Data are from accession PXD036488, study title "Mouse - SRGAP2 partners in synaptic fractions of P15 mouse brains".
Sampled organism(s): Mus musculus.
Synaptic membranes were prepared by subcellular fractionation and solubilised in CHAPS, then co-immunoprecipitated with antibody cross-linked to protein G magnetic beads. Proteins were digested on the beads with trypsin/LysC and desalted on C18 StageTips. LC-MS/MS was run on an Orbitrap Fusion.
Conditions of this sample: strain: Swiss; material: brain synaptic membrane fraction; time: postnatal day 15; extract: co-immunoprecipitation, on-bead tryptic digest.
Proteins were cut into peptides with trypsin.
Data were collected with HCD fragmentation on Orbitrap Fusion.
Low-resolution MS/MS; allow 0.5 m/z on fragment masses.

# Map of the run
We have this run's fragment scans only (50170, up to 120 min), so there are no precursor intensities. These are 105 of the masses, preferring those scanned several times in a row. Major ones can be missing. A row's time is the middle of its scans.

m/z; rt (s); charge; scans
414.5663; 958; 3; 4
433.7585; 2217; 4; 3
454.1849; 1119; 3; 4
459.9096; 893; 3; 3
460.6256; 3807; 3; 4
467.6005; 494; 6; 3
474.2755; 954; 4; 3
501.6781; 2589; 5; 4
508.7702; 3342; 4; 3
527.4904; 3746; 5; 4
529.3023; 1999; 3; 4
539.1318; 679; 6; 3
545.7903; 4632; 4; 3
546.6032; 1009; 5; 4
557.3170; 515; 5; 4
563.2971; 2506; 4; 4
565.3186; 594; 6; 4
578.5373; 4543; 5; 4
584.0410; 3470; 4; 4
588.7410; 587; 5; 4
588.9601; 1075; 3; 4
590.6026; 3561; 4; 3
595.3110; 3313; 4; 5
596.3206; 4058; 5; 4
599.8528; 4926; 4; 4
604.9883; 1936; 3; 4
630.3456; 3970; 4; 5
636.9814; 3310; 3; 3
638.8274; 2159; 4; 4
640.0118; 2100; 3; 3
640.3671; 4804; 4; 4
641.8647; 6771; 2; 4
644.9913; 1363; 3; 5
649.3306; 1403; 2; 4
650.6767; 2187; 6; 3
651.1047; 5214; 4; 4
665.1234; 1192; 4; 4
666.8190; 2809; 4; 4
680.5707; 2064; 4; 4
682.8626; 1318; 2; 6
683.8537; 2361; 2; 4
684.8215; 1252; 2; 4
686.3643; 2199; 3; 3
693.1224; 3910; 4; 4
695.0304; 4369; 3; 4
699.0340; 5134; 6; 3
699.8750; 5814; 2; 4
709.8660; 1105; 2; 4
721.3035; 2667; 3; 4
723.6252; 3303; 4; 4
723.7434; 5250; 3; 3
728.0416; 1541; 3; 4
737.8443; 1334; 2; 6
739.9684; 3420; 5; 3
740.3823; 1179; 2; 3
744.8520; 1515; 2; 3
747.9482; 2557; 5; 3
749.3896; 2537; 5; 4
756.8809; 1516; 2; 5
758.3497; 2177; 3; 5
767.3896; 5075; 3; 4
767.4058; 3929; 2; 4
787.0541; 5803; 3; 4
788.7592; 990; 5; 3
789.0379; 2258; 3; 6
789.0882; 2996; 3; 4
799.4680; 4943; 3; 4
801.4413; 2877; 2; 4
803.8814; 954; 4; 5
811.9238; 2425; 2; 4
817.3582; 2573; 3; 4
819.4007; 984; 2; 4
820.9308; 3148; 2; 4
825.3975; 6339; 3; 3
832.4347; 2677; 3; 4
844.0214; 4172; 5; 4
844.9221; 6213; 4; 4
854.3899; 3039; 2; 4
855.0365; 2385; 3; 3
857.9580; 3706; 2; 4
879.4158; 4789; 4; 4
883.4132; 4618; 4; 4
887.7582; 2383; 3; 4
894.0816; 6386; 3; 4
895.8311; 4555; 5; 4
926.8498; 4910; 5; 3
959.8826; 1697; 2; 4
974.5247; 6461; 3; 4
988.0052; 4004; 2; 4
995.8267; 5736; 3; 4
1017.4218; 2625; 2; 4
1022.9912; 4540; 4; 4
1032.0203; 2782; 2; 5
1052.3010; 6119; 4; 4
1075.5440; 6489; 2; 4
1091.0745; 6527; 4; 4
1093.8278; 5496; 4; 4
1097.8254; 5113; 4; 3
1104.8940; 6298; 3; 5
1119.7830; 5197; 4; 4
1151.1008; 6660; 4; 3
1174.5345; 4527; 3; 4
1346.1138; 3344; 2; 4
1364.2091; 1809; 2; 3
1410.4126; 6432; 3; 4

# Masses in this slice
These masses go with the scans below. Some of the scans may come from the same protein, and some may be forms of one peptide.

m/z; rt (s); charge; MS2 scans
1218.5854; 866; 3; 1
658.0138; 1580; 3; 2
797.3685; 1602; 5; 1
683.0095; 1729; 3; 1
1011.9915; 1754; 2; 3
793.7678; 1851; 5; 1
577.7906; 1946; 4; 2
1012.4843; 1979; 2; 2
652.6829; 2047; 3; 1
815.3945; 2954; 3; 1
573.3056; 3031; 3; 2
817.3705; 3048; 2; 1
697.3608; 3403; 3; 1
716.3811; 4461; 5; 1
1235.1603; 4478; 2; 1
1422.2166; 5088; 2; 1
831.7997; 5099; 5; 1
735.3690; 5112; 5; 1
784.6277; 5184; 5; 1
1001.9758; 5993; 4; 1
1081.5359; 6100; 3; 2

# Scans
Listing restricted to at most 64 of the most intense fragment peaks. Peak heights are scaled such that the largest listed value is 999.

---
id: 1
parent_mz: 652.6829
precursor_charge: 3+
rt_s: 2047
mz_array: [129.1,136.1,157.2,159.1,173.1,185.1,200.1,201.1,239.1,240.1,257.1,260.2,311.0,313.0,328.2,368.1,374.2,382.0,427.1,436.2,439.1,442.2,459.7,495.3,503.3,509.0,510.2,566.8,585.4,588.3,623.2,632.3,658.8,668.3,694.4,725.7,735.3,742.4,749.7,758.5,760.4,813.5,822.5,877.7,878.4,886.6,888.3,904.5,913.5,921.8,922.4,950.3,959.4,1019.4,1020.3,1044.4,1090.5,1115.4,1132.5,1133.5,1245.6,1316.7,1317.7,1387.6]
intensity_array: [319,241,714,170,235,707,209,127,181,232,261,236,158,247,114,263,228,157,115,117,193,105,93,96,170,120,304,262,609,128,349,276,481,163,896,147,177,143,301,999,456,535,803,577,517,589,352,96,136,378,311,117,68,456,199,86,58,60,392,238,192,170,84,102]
Suggested sequence: LAQQQAALLMQQEERAK (confidence 0.99)
Peak labels: 129.1 = y1-18 | 157.2 = a2 | 185.1 = b2 | 200.1 = y2-18 | 313.0 = b3 | 374.2 = y3 | 503.3 = y4 | 510.2 = y8(2+) | 566.8 = y9(2+) | 623.2 = y10(2+) or b6-17 | 632.3 = y5 | 658.8 = y11(2+) | 694.4 = y12(2+) | 742.4 = y6-18 | 758.5 = y13(2+) | 760.4 = y6 | 822.5 = y14(2+) | 886.6 = y15(2+) | 888.3 = y7 | 921.8 = y16(2+) | 1019.4 = y8 | 1020.3 = y8 M+1 | 1115.4 = y9-17 | 1132.5 = y9 | 1133.5 = y9 M+1 | 1245.6 = y10 | 1316.7 = y11 | 1317.7 = y11 M+1 | 1387.6 = y12

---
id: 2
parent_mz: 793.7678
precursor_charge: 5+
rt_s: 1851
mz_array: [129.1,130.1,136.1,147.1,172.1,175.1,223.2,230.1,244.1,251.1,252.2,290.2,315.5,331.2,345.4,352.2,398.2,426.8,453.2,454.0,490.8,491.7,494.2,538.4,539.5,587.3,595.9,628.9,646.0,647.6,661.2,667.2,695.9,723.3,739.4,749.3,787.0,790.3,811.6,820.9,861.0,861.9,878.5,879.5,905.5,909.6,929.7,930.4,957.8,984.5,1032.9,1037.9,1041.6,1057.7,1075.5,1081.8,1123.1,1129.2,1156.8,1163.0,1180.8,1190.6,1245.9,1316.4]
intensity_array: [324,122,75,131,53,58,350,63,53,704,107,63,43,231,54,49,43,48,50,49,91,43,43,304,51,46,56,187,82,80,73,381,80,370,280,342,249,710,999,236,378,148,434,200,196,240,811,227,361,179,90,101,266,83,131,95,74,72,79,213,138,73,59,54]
Suggested sequence: HLTQQDTRPAEQSLDMDDKDYSEADGLSERTTPSK (confidence 0.99)
Peak labels: 129.1 = y1-18 | 136.1 = imm. Y | 147.1 = y1 | 223.2 = a2 | 251.1 = b2 | 331.2 = y3 | 345.4 = y6(2+) | 352.2 = b3 | 453.2 = y8(2+) | 490.8 = b8(2+) | 538.4 = y10(2+) | 595.9 = y11(2+) | 628.9 = y17(3+) | 667.2 = y18(3+) | 695.9 = y13(2+) | 723.3 = b6 | 739.4 = y14(2+) | 749.3 = y20(3+) | 790.3 = precursor-18(5+) | 820.9 = y15(2+) | 861.0 = b15(2+) | 878.5 = y16(2+) | 905.5 = y8 | 1032.9 = b18-17(2+) or b18-18(2+) | 1041.6 = b18(2+) | 1057.7 = y19(2+) | 1075.5 = y10 | 1081.8 = y29(3+) | 1123.1 = y20(2+) | 1163.0 = b20(2+) | 1180.8 = y21(2+) | 1190.6 = y11

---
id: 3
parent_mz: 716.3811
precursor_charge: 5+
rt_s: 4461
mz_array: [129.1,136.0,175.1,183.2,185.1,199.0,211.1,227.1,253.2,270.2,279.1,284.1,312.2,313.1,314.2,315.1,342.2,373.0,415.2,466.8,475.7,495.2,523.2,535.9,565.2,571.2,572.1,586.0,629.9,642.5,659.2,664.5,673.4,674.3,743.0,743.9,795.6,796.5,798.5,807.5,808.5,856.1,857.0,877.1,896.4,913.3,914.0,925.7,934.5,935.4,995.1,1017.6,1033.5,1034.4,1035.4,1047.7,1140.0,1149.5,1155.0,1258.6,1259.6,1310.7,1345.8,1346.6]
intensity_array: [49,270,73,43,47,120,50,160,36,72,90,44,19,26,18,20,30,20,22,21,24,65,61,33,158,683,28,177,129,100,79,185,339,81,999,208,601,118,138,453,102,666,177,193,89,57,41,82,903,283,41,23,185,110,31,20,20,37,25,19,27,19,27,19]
Suggested sequence: IRPLTSLDHPQSPFYDPEGGSITQVARVVIER (confidence 0.90)
Peak labels: 136.0 = imm. Y | 175.1 = y1 | 253.2 = b2-17 | 270.2 = b2 | 571.2 = y16(3+) | 586.0 = y10(2+) | 629.9 = b11(2+) | 642.5 = y11(2+) | 664.5 = b12-18(2+) | 673.4 = b12(2+) | 743.0 = y14(2+) | 795.6 = b14(2+) | 807.5 = y15(2+) | 856.1 = y16(2+) | 877.1 = b15(2+) | 896.4 = b8 | 925.7 = b16-18(2+) | 934.5 = b16(2+) | 995.1 = y18(2+) | 1033.5 = b9 | 1034.4 = b9 M+1 | 1258.6 = b11 | 1345.8 = b12 | 1346.6 = b12 M+1

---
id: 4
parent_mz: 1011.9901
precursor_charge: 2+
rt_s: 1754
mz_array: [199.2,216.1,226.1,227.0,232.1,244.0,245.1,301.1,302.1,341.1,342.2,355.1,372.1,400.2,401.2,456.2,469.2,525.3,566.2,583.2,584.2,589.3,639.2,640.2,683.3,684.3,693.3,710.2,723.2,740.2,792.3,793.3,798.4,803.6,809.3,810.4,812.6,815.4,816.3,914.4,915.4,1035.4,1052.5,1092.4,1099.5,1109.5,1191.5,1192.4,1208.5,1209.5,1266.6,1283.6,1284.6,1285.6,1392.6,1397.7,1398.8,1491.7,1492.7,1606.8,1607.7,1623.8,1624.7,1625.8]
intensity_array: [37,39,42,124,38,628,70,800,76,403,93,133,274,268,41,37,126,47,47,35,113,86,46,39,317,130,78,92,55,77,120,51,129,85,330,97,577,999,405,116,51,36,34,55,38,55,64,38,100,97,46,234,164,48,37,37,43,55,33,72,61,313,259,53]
Suggested sequence: NEGVPENPSNAVPEKTQVN (confidence 0.99)
Peak labels: 216.1 = a2 | 226.1 = b2-18 | 227.0 = b2-17 | 232.1 = y2 | 244.0 = b2 | 301.1 = b3 | 372.1 = a4 | 400.2 = b4 | 401.2 = b4 M+1 | 469.2 = a5 | 589.3 = y5 | 723.2 = b7-17 | 740.2 = b7 | 798.4 = y7-17 | 803.6 = y15-18(2+) | 809.3 = a8 | 812.6 = y15(2+) | 815.4 = y7 | 816.3 = y7 M+1 | 914.4 = y8 | 915.4 = y8 M+1 | 1092.4 = b11-17 | 1099.5 = y10 | 1109.5 = b11 | 1191.5 = b12-17 | 1192.4 = b12-17 M+1 | 1208.5 = b12 | 1266.6 = y12-17 | 1283.6 = y12 | 1284.6 = y12 M+1 | 1397.7 = y13 | 1606.8 = y15-17 | 1607.7 = y15-17 M+1 | 1623.8 = y15 | 1624.7 = y15 M+1

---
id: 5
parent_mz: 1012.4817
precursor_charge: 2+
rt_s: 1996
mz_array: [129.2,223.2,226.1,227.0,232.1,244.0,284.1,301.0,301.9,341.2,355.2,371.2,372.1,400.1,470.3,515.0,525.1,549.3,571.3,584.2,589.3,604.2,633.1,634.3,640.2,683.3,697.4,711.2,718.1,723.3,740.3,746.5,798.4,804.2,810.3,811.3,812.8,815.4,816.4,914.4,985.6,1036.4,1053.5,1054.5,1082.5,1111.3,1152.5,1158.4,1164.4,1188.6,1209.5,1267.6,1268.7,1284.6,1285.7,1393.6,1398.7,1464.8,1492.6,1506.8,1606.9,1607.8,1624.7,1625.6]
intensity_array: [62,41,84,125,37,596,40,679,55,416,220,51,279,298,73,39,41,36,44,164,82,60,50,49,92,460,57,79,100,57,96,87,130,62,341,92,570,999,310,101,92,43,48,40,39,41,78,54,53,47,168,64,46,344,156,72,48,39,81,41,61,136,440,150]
Compared with scan 4, this peptide measures about 0.98 Da heavier. Recurring here: that scan's b3, b4, b7, y2, y5, y7, y8 and y15(2+).
Suggested sequence: NEGVPENPSN(deam)AVPEKTQVN (confidence 0.95)
Peak labels: 226.1 = b2-18 | 227.0 = b2-17 | 232.1 = y2 | 244.0 = b2 | 284.1 = b3-17 | 301.0 = b3 | 372.1 = a4 | 400.1 = b4 | 571.3 = y5-18 | 589.3 = y5 | 723.3 = b7-17 | 740.3 = b7 | 798.4 = y7-17 | 812.8 = y15(2+) | 815.4 = y7 | 816.4 = y7 M+1 | 914.4 = y8 | 985.6 = y9 | 1082.5 = y10-18 | 1209.5 = b12 | 1267.6 = y12-17 | 1268.7 = y12-17 M+1 | 1284.6 = y12 | 1285.7 = y12 M+1 | 1398.7 = y13 | 1607.8 = y15-17 | 1624.7 = y15 | 1625.6 = y15 M+1

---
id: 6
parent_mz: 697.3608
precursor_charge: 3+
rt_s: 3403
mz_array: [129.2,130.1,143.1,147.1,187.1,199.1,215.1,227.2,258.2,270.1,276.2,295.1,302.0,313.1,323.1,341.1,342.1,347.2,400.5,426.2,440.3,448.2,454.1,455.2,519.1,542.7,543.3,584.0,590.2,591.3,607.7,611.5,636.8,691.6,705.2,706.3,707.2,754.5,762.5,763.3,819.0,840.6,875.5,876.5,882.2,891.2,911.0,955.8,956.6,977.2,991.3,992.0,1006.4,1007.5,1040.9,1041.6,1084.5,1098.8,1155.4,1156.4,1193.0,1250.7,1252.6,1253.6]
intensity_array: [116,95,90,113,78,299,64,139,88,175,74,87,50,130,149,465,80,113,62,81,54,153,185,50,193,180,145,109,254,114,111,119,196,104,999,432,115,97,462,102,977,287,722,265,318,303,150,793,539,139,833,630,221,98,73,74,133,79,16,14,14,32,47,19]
Suggested sequence: (pyro)-QASALIDRPAPFFERSSSK (confidence 0.99)
Peak labels: 147.1 = y1 | 270.1 = b3 | 313.1 = a4 | 323.1 = b4-18 | 341.1 = b4 | 347.2 = y6(2+) | 454.1 = b5 | 455.2 = b5 M+1 | 542.7 = y9(2+) | 584.0 = y15(3+) | 607.7 = y16(3+) | 636.8 = y17(3+) | 691.6 = precursor-18(3+) | 705.2 = y12(2+) | 762.5 = y13(2+) | 819.0 = y14(2+) | 875.5 = y15(2+) | 911.0 = y16(2+) | 1006.4 = b10 | 1007.5 = b10 M+1 | 1084.5 = y9 | 1250.7 = b12 | 1252.6 = y11 | 1253.6 = y11 M+1

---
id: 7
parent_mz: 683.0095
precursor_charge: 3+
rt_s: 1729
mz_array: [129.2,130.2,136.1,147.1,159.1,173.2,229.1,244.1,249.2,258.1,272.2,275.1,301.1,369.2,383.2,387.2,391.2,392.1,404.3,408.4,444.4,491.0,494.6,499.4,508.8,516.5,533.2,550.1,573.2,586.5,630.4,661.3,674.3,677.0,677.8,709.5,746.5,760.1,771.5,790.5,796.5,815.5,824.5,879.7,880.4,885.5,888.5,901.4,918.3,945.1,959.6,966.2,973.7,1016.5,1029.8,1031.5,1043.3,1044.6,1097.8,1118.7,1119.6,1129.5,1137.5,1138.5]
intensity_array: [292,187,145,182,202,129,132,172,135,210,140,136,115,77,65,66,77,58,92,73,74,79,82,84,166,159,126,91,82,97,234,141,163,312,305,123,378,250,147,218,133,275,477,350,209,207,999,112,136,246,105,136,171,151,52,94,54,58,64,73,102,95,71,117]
Suggested sequence: TGIQEMREALQEKEEQK (confidence 0.99)
Peak labels: 129.2 = y1-18 | 147.1 = y1 | 159.1 = b2 | 244.1 = a3 | 258.1 = y2-17 | 272.2 = b3 | 275.1 = y2 | 383.2 = b4-17 | 387.2 = y3-17 | 404.3 = y3 | 508.8 = b9(2+) | 516.5 = y8(2+) | 533.2 = y4 | 550.1 = y13(3+) | 630.4 = y15(3+) | 661.3 = y5 | 677.0 = precursor-18(3+) | 760.1 = y12(2+) | 790.5 = y6 | 815.5 = y13-18(2+) | 824.5 = y13(2+) | 879.7 = y14-18(2+) | 888.5 = y14(2+) | 901.4 = y7-17 | 918.3 = y7 | 945.1 = y15(2+) | 973.7 = y16(2+) | 1016.5 = b9 | 1031.5 = y8 | 1129.5 = b10

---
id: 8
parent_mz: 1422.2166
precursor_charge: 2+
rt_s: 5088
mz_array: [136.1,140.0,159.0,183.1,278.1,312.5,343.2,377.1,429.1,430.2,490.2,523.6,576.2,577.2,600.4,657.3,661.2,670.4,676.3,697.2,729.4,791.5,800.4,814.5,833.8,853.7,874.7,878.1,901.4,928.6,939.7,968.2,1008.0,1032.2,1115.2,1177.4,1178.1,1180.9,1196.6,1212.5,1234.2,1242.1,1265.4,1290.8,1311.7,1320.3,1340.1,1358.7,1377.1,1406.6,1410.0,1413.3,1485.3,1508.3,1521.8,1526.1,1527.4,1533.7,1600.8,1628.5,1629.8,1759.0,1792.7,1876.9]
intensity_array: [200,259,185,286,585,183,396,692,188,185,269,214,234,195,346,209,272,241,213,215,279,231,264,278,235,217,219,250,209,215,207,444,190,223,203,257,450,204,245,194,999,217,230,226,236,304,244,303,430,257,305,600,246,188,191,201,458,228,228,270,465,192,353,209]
Suggested sequence: NYVLWEYGGYASEGVKQVAELGSPVK (confidence 0.90)
Peak labels: 136.1 = imm. Y | 159.0 = imm. W | 278.1 = b2 | 343.2 = y3 | 377.1 = b3 | 430.2 = y4 | 490.2 = b4 | 600.4 = y6 | 676.3 = b5 | 729.4 = y7 | 800.4 = y8 | 968.2 = b7 | 1234.2 = y23(2+) | 1311.7 = y13 | 1413.3 = precursor-18(2+)

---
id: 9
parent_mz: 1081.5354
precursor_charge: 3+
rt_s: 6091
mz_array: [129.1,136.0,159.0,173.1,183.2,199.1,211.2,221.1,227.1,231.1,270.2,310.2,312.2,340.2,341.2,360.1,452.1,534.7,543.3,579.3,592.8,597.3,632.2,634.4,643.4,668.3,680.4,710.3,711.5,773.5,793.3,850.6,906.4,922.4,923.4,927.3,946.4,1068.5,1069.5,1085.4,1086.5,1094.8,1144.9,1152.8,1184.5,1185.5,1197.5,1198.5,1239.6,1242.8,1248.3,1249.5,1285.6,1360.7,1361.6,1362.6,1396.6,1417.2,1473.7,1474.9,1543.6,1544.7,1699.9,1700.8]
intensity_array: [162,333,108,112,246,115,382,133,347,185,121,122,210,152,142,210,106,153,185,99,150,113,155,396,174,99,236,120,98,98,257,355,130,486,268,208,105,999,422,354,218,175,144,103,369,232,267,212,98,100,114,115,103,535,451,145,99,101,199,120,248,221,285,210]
Suggested sequence: PPAADVEIEYVTEEPEIYEPNFIFFKR (confidence 0.99)
Peak labels: 136.0 = imm. Y | 452.1 = b5 | 534.7 = y8(2+) | 543.3 = b10(2+) | 579.3 = y4-18 | 592.8 = b11(2+) | 597.3 = y4 | 643.4 = b12(2+) | 710.3 = y5 | 793.3 = b8 | 850.6 = y13(2+) | 922.4 = b9 | 923.4 = b9 M+1 | 1068.5 = y8 | 1069.5 = y8 M+1 | 1085.4 = b10 | 1086.5 = b10 M+1 | 1184.5 = b11 | 1185.5 = b11 M+1 | 1197.5 = y9 | 1198.5 = y9 M+1 | 1285.6 = b12 | 1360.7 = y10 | 1361.6 = y10 M+1 | 1396.6 = b13-18 or y22(2+) | 1473.7 = y11 | 1543.6 = b14 | 1544.7 = b14 M+1 | 1699.9 = y13 | 1700.8 = y13 M+1

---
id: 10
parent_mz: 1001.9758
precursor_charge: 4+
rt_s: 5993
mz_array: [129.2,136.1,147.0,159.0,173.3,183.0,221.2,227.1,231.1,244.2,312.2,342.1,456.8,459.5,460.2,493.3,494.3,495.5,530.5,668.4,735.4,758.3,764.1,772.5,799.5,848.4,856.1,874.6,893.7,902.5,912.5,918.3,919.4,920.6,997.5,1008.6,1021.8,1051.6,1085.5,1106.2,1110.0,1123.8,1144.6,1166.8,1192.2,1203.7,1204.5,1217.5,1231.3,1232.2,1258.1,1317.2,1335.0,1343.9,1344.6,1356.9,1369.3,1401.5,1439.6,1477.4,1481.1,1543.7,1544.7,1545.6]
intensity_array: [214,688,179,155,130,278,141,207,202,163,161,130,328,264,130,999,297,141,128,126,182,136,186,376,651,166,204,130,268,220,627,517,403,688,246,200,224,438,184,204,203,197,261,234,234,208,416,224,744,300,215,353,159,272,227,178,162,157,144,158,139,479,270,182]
Suggested sequence: DSGRSRGSDPPAADVEIEYVTEEPEIYEPNFIFFK picked at isotope +1 (confidence 0.35); else none of these (confidence 0.65)
Peak labels: 136.1 = imm. Y | 147.0 = y1 | 221.2 = y3(2+) | 456.8 = y7(2+) | 668.4 = b19(3+) | 772.5 = y12(2+) | 799.5 = b16(2+) | 856.1 = b17(2+) | 912.5 = y7 | 918.3 = b9 | 920.6 = b18(2+) | 1051.6 = b20(2+) | 1166.8 = b22(2+) | 1204.5 = y9 | 1231.3 = b23(2+) | 1335.0 = b25-18(2+) | 1344.6 = b25(2+) | 1543.7 = y12 | 1544.7 = y12 M+1

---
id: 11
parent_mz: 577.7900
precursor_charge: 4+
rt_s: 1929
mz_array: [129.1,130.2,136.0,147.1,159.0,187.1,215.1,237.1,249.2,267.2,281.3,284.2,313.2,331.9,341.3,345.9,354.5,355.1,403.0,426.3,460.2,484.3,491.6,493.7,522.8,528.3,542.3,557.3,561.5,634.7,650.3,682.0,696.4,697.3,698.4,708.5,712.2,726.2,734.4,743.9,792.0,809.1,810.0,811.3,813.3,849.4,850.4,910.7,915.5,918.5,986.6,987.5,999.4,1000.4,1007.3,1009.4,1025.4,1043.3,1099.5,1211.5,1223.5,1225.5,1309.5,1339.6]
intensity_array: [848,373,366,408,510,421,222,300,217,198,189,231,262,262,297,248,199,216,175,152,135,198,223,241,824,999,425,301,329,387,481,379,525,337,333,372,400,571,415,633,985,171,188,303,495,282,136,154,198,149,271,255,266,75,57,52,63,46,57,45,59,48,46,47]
Suggested sequence: TYRGM(ox)TPGEAEIHFLENAKK (confidence 0.99)
Peak labels: 129.1 = y1-18 | 136.0 = imm. Y | 147.1 = y1 | 237.1 = a2 | 313.2 = b5(2+) | 460.2 = y4 | 493.7 = y8(2+) | 528.3 = y14(3+) | 650.3 = y11(2+) | 682.0 = y18(3+) | 726.2 = b6 | 743.9 = y13(2+) | 792.0 = y14(2+) | 849.4 = y7 | 850.4 = y7 M+1 | 986.6 = y8 | 1009.4 = b9 | 1099.5 = y9 | 1211.5 = y10-17

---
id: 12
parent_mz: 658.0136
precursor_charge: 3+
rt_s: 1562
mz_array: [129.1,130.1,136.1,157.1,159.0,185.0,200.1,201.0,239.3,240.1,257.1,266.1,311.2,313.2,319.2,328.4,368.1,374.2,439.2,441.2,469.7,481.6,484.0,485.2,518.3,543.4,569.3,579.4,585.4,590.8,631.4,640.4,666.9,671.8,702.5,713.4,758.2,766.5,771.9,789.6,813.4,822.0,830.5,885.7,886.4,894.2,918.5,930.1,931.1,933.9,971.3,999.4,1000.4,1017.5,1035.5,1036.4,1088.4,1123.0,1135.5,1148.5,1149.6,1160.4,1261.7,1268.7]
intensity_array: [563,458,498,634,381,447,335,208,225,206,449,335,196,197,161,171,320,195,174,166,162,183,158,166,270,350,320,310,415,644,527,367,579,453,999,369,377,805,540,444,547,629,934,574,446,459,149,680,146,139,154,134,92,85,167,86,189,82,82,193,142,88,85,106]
Relative to scan 1, this peptide measures about 15.99 Da heavier. Shared peaks include scan 1's b2, b3 and y3. Shifted by that mass, divided by the ion's charge: that scan's y8 to 1035.5, y8(2+) to 518.3, y9 to 1148.5, y10 to 1261.7, y11(2+) to 666.9.
Suggested sequence: LAQQQAALLM(ox)QQEERAK (confidence 0.99)
Peak labels: 129.1 = y1-18 | 157.1 = a2 | 185.0 = b2 | 200.1 = y2-18 | 313.2 = b3 | 374.2 = y3 | 441.2 = b4 | 469.7 = b9(2+) | 518.3 = y8(2+) | 569.3 = b5 | 631.4 = y10(2+) | 640.4 = b6 | 666.9 = y11(2+) | 702.5 = y12(2+) | 766.5 = y13(2+) | 830.5 = y14(2+) | 894.2 = y15(2+) | 930.1 = y16(2+) | 1017.5 = y8-18 | 1035.5 = y8 | 1036.4 = y8 M+1 | 1148.5 = y9 | 1149.6 = y9 M+1 | 1261.7 = y10

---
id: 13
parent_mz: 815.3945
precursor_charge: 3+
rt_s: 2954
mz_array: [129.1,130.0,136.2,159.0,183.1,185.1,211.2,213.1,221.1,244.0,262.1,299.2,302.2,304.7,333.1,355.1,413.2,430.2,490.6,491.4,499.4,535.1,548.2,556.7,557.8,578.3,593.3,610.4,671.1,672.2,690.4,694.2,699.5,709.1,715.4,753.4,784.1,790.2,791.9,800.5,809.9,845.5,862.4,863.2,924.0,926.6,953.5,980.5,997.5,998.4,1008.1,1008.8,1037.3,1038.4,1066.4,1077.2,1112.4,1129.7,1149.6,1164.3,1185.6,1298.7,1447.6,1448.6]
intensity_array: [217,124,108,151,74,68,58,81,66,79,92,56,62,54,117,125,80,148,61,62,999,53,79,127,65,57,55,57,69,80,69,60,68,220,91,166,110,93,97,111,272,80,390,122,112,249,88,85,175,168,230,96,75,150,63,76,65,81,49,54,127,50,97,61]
Suggested sequence: WDQYKGVGVALDDPYENYRR (confidence 0.99)
Peak labels: 136.2 = imm. Y | 159.0 = imm. W | 302.2 = b2 | 304.7 = y4(2+) | 413.2 = b3-17 | 430.2 = b3 | 499.4 = y7(2+) | 556.7 = y8(2+) or y14(3+) | 593.3 = b4 | 671.1 = y10(2+) | 715.4 = b13-18(2+) or y18(3+) | 753.4 = y19(3+) | 845.5 = b15-18(2+) | 862.4 = y15(2+) | 926.6 = y16(2+) | 980.5 = y7-17 | 997.5 = y7 | 1008.1 = y17(2+) | 1112.4 = y8 | 1129.7 = y19(2+) | 1447.6 = b13 | 1448.6 = b13 M+1

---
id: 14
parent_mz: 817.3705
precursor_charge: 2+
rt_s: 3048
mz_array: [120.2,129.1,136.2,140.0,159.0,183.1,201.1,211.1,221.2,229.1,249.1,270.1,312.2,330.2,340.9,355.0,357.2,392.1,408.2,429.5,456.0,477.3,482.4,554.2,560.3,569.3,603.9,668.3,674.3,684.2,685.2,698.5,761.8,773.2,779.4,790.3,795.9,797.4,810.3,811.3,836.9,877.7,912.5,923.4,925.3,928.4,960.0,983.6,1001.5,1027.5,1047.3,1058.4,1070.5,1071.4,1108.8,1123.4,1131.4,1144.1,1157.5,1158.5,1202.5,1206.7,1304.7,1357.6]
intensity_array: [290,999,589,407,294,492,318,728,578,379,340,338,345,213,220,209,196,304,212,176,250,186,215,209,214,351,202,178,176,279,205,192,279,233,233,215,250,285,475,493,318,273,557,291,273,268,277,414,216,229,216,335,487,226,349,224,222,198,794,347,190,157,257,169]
Suggested sequence: LDTFSSADLDSSYGR (confidence 0.99)
Peak labels: 120.2 = imm. F | 136.2 = imm. Y | 201.1 = a2 | 211.1 = b2-18 | 229.1 = b2 | 312.2 = b3-18 | 330.2 = b3 | 477.3 = b4 | 482.4 = y4 | 569.3 = y5 | 684.2 = y6 | 779.4 = y7-18 | 797.4 = y7 | 912.5 = y8 | 983.6 = y9 | 1070.5 = y10 | 1071.4 = y10 M+1 | 1157.5 = y11 | 1158.5 = y11 M+1 | 1304.7 = y12

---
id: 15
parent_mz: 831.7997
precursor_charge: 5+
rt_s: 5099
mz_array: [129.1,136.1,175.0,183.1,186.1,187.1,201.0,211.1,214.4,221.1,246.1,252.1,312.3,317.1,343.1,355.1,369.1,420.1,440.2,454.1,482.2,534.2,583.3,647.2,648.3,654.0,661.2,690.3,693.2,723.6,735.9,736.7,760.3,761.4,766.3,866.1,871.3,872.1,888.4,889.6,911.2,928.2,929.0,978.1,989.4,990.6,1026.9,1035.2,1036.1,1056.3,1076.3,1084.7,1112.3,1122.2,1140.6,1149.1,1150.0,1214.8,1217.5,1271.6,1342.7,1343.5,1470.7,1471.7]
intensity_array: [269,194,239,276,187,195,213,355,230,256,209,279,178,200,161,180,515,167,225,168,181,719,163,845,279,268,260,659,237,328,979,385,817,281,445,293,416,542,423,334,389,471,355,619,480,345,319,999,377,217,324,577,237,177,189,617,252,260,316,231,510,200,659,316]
Suggested sequence: NHEEEMKDLRNVSTGDVNVEMNAAPGVDLTQLLNNMR picked at isotope +1 (confidence 0.90)
Peak labels: 175.0 = y1 | 252.1 = b2 | 420.1 = y3 | 482.2 = a4 | 534.2 = y4 | 647.2 = y5 | 648.3 = y5 M+1 | 690.3 = b18(3+) | 723.6 = b19(3+) | 735.9 = y13(2+) | 760.3 = y6 | 761.4 = y6 M+1 | 766.3 = b20(3+) | 888.4 = y7 | 978.1 = b17(2+) | 989.4 = y8 | 990.6 = y8 M+1 | 1035.2 = b18(2+) | 1084.7 = b19(2+) | 1149.1 = b20(2+) | 1214.8 = b21(2+) | 1217.5 = y10 | 1271.6 = b22(2+) | 1342.7 = b24(2+) | 1470.7 = y13 | 1471.7 = y13 M+1

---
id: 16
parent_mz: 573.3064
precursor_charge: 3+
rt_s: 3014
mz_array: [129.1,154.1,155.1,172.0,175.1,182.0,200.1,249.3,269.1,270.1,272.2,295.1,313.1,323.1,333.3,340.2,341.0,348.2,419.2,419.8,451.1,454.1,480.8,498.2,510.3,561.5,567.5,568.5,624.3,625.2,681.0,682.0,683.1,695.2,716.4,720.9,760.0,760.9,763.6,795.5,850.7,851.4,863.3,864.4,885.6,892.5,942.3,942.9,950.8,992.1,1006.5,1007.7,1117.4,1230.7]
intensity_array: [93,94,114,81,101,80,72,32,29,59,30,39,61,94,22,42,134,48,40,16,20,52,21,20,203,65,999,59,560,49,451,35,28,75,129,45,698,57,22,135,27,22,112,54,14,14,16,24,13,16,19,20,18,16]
Suggested sequence: QASALIDRPAPFFER (confidence 0.99)
Peak labels: 172.0 = a2 | 175.1 = y1 | 182.0 = b2-18 | 200.1 = b2 | 269.1 = b3-18 | 270.1 = b3-17 | 340.2 = b4-18 | 341.0 = b4-17 or b7-18(2+) | 348.2 = y5(2+) | 419.2 = b8-18(2+) | 451.1 = y3 | 510.3 = y8(2+) | 567.5 = precursor-18(3+) | 624.3 = y10(2+) | 681.0 = y11(2+) | 695.2 = y5 | 716.4 = y12(2+) | 760.0 = y13(2+) | 795.5 = y14(2+) | 863.3 = y7 | 864.4 = y7 M+1

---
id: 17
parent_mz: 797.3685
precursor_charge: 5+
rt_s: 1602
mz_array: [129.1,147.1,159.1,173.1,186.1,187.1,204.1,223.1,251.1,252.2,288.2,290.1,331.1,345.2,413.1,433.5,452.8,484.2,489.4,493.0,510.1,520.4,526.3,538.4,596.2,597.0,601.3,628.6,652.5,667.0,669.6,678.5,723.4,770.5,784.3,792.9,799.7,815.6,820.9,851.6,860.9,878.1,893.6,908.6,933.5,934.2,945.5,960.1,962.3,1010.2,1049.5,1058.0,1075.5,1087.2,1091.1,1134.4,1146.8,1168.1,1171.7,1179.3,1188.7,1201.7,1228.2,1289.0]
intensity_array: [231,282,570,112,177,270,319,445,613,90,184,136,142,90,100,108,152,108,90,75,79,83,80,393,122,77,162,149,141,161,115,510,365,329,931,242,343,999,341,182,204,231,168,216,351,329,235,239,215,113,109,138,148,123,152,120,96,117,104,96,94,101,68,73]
Suggested sequence: HLTQQDTRPAEQSLDM(ox)DDKDYSEADGLSERTTPSK picked at isotope +2 (confidence 0.99)
Peak labels: 129.1 = y1-18 | 147.1 = y1 | 223.1 = a2 | 251.1 = b2 | 331.1 = y3 | 345.2 = y6(2+) | 510.1 = y9(2+) | 538.4 = y10(2+) | 667.0 = y18(3+) | 723.4 = b6 | 792.9 = y21(3+) | 820.9 = y15(2+) | 860.9 = b15(2+) | 1049.5 = b18(2+) or a9 | 1075.5 = y10 | 1087.2 = y29(3+) | 1168.1 = y31(3+) | 1188.7 = y21(2+) | 1289.0 = y23(2+)

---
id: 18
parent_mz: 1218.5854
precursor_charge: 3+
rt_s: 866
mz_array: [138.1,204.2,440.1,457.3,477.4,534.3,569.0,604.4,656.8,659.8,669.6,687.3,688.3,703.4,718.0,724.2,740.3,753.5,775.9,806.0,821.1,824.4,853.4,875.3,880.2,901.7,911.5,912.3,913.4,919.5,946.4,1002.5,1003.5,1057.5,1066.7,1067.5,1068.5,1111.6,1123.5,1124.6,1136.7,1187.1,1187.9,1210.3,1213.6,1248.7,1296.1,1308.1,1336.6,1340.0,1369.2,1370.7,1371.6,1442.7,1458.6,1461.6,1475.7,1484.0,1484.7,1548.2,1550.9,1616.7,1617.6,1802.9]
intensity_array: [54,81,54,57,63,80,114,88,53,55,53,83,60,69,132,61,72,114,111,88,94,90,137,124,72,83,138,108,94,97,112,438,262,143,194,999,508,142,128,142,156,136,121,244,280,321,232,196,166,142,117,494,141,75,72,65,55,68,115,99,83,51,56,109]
Suggested sequence: KAQEETPQQPEAAAAVTTPVTPAGHSHPETN(deam)SNEK (confidence 0.30); else none of these (confidence 0.70)
Peak labels: 440.1 = b4-17 | 457.3 = b4 | 477.4 = y4 | 687.3 = b6 | 740.3 = b14(2+) | 753.5 = y14(2+) | 775.9 = b15(2+) | 853.4 = y16(2+) | 901.7 = y17(2+) | 919.5 = y8 | 1002.5 = y19(2+) | 1123.5 = y22(2+) or b22(2+) | 1248.7 = b11-18 | 1308.1 = y26(2+) | 1461.6 = b14-18 | 1484.7 = y29(2+) | 1550.9 = b15 | 1802.9 = y17

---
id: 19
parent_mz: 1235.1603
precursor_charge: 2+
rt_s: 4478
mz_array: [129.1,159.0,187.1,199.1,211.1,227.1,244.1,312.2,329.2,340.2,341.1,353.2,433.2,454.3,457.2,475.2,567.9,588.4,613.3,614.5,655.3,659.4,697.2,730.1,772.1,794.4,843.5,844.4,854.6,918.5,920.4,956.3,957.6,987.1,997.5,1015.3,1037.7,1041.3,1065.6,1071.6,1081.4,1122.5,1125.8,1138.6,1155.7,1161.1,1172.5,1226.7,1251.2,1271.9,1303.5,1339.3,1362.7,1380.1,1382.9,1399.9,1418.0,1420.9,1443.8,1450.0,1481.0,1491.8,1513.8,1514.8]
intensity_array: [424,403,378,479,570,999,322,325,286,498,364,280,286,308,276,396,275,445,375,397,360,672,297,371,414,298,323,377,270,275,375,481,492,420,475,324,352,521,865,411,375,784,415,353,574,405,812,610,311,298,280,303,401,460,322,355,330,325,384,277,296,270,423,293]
Suggested sequence: IIITGDEDVDQDQALALAIKEAK (confidence 0.99)
Peak labels: 129.1 = y1-18 | 199.1 = a2 | 227.1 = b2 | 312.2 = a3 | 329.2 = y3-18 | 340.2 = b3 | 457.2 = y4-18 | 475.2 = y4 | 588.4 = y5 | 613.3 = b6 | 659.4 = y6 | 843.5 = y8 | 1015.3 = y19(2+) | 1065.6 = y20(2+) | 1071.6 = b10 | 1155.7 = y11 | 1513.8 = y14 | 1514.8 = y14 M+1

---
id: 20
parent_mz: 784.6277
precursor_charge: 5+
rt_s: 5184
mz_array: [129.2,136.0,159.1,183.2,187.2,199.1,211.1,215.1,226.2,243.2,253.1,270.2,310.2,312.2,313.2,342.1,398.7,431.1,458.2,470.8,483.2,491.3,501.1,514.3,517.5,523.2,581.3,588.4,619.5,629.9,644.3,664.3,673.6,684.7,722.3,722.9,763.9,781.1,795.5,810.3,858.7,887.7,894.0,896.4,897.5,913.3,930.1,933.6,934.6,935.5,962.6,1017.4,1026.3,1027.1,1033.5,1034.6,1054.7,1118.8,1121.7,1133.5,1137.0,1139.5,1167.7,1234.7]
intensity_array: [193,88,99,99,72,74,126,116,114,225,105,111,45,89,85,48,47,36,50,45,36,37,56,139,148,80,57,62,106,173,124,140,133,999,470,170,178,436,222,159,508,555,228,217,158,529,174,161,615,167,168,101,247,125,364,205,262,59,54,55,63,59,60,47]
Suggested sequence: IRPLTSLDHPQSPFYDPEGGSITQVARVVIERIAR picked at isotope +1 (confidence 0.90)
Peak labels: 136.0 = imm. Y | 253.1 = b2-17 | 270.2 = b2 | 342.1 = y3-17 | 517.5 = b9(2+) | 581.3 = b5 | 629.9 = b11(2+) | 644.3 = y5 | 673.6 = b12(2+) | 684.7 = y19(3+) | 722.3 = b13(2+) | 722.9 = y20(3+) | 781.1 = precursor-18(5+) | 795.5 = b14(2+) | 858.7 = y23(3+) | 887.7 = y24(3+) | 896.4 = b8 | 897.5 = b8 M+1 | 913.3 = y17(2+) | 930.1 = y25(3+) | 934.6 = b16(2+) | 962.6 = y26(3+) | 1026.3 = y19(2+) | 1033.5 = b9 | 1034.6 = b9 M+1 | 1054.7 = b29(3+)

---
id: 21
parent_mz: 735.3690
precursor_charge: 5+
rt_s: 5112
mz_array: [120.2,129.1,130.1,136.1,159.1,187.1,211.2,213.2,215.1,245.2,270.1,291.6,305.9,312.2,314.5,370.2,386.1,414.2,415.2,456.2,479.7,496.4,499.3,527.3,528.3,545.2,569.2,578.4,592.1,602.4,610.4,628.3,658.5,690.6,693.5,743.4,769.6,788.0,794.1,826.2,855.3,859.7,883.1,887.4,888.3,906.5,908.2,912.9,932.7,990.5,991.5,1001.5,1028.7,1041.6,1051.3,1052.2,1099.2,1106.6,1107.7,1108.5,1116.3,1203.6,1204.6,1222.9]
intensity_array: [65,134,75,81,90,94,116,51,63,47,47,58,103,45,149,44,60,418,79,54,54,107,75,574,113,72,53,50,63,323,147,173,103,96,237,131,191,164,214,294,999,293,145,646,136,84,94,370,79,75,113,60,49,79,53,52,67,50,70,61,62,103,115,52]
Suggested sequence: unidentified

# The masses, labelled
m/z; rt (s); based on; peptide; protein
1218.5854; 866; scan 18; KAQEETPQQPEAAAAVTTPVTPAGHSHPETN(deam)SNEK (only a guess); Epb41l1, if the peptide is right
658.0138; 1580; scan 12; LAQQQAALLM(ox)QQEERAK; Sf3b2
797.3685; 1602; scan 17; HLTQQDTRPAEQSLDM(ox)DDKDYSEADGLSERTTPSK picked at isotope +2; Epb41l1
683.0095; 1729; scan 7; TGIQEMREALQEKEEQK; Sf3b2
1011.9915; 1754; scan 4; NEGVPENPSNAVPEKTQVN; Mrps15
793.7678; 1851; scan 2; HLTQQDTRPAEQSLDMDDKDYSEADGLSERTTPSK; Epb41l1
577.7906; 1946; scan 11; TYRGM(ox)TPGEAEIHFLENAKK; Epb41l1
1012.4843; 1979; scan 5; NEGVPENPSN(deam)AVPEKTQVN; Mrps15
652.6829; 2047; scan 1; LAQQQAALLMQQEERAK; Sf3b2
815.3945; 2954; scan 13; WDQYKGVGVALDDPYENYRR; Cherp
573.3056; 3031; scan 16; QASALIDRPAPFFER; Epb41l1
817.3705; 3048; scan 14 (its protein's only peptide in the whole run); LDTFSSADLDSSYGR; Scrt1 (rests on one peptide)
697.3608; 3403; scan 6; (pyro)-QASALIDRPAPFFERSSSK; Epb41l1
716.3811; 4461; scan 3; IRPLTSLDHPQSPFYDPEGGSITQVARVVIER; Spon1
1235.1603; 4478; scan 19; IIITGDEDVDQDQALALAIKEAK; Epb41l1
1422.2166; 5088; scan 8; NYVLWEYGGYASEGVKQVAELGSPVK; Spon1
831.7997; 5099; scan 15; NHEEEMKDLRNVSTGDVNVEMNAAPGVDLTQLLNNMR picked at isotope +1; KRT10 of Homo sapiens (or a close relative), a contaminant
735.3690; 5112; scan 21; unassigned; -
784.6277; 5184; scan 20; IRPLTSLDHPQSPFYDPEGGSITQVARVVIERIAR picked at isotope +1; Spon1
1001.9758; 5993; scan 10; DSGRSRGSDPPAADVEIEYVTEEPEIYEPNFIFFK picked at isotope +1 (only a guess); Sf3b2, if the peptide is right
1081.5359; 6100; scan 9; PPAADVEIEYVTEEPEIYEPNFIFFKR; Sf3b2

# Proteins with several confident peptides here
- Scans 1, 7, 9 and 12: 3 peptides of Splicing factor 3B subunit 2 (Sf3b2, Q3UJB0). These scans cover residues 149-165, 345-371 and 514-530 of its 878 residues. Scan 10 may belong here too.
- Scans 2, 6, 11, 16, 17 and 19: 5 peptides of Band 4.1-like protein 1 (Epb41l1, Q9Z2H5). These scans cover residues 48-82, 260-279, 405-423 and 826-848 of its 879 residues. Scan 18 may belong here too.
- Scans 3, 8 and 20: 3 peptides of Spondin-1 (Spon1, Q8VCC9). These scans cover residues 242-267 and 376-410 of its 807 residues.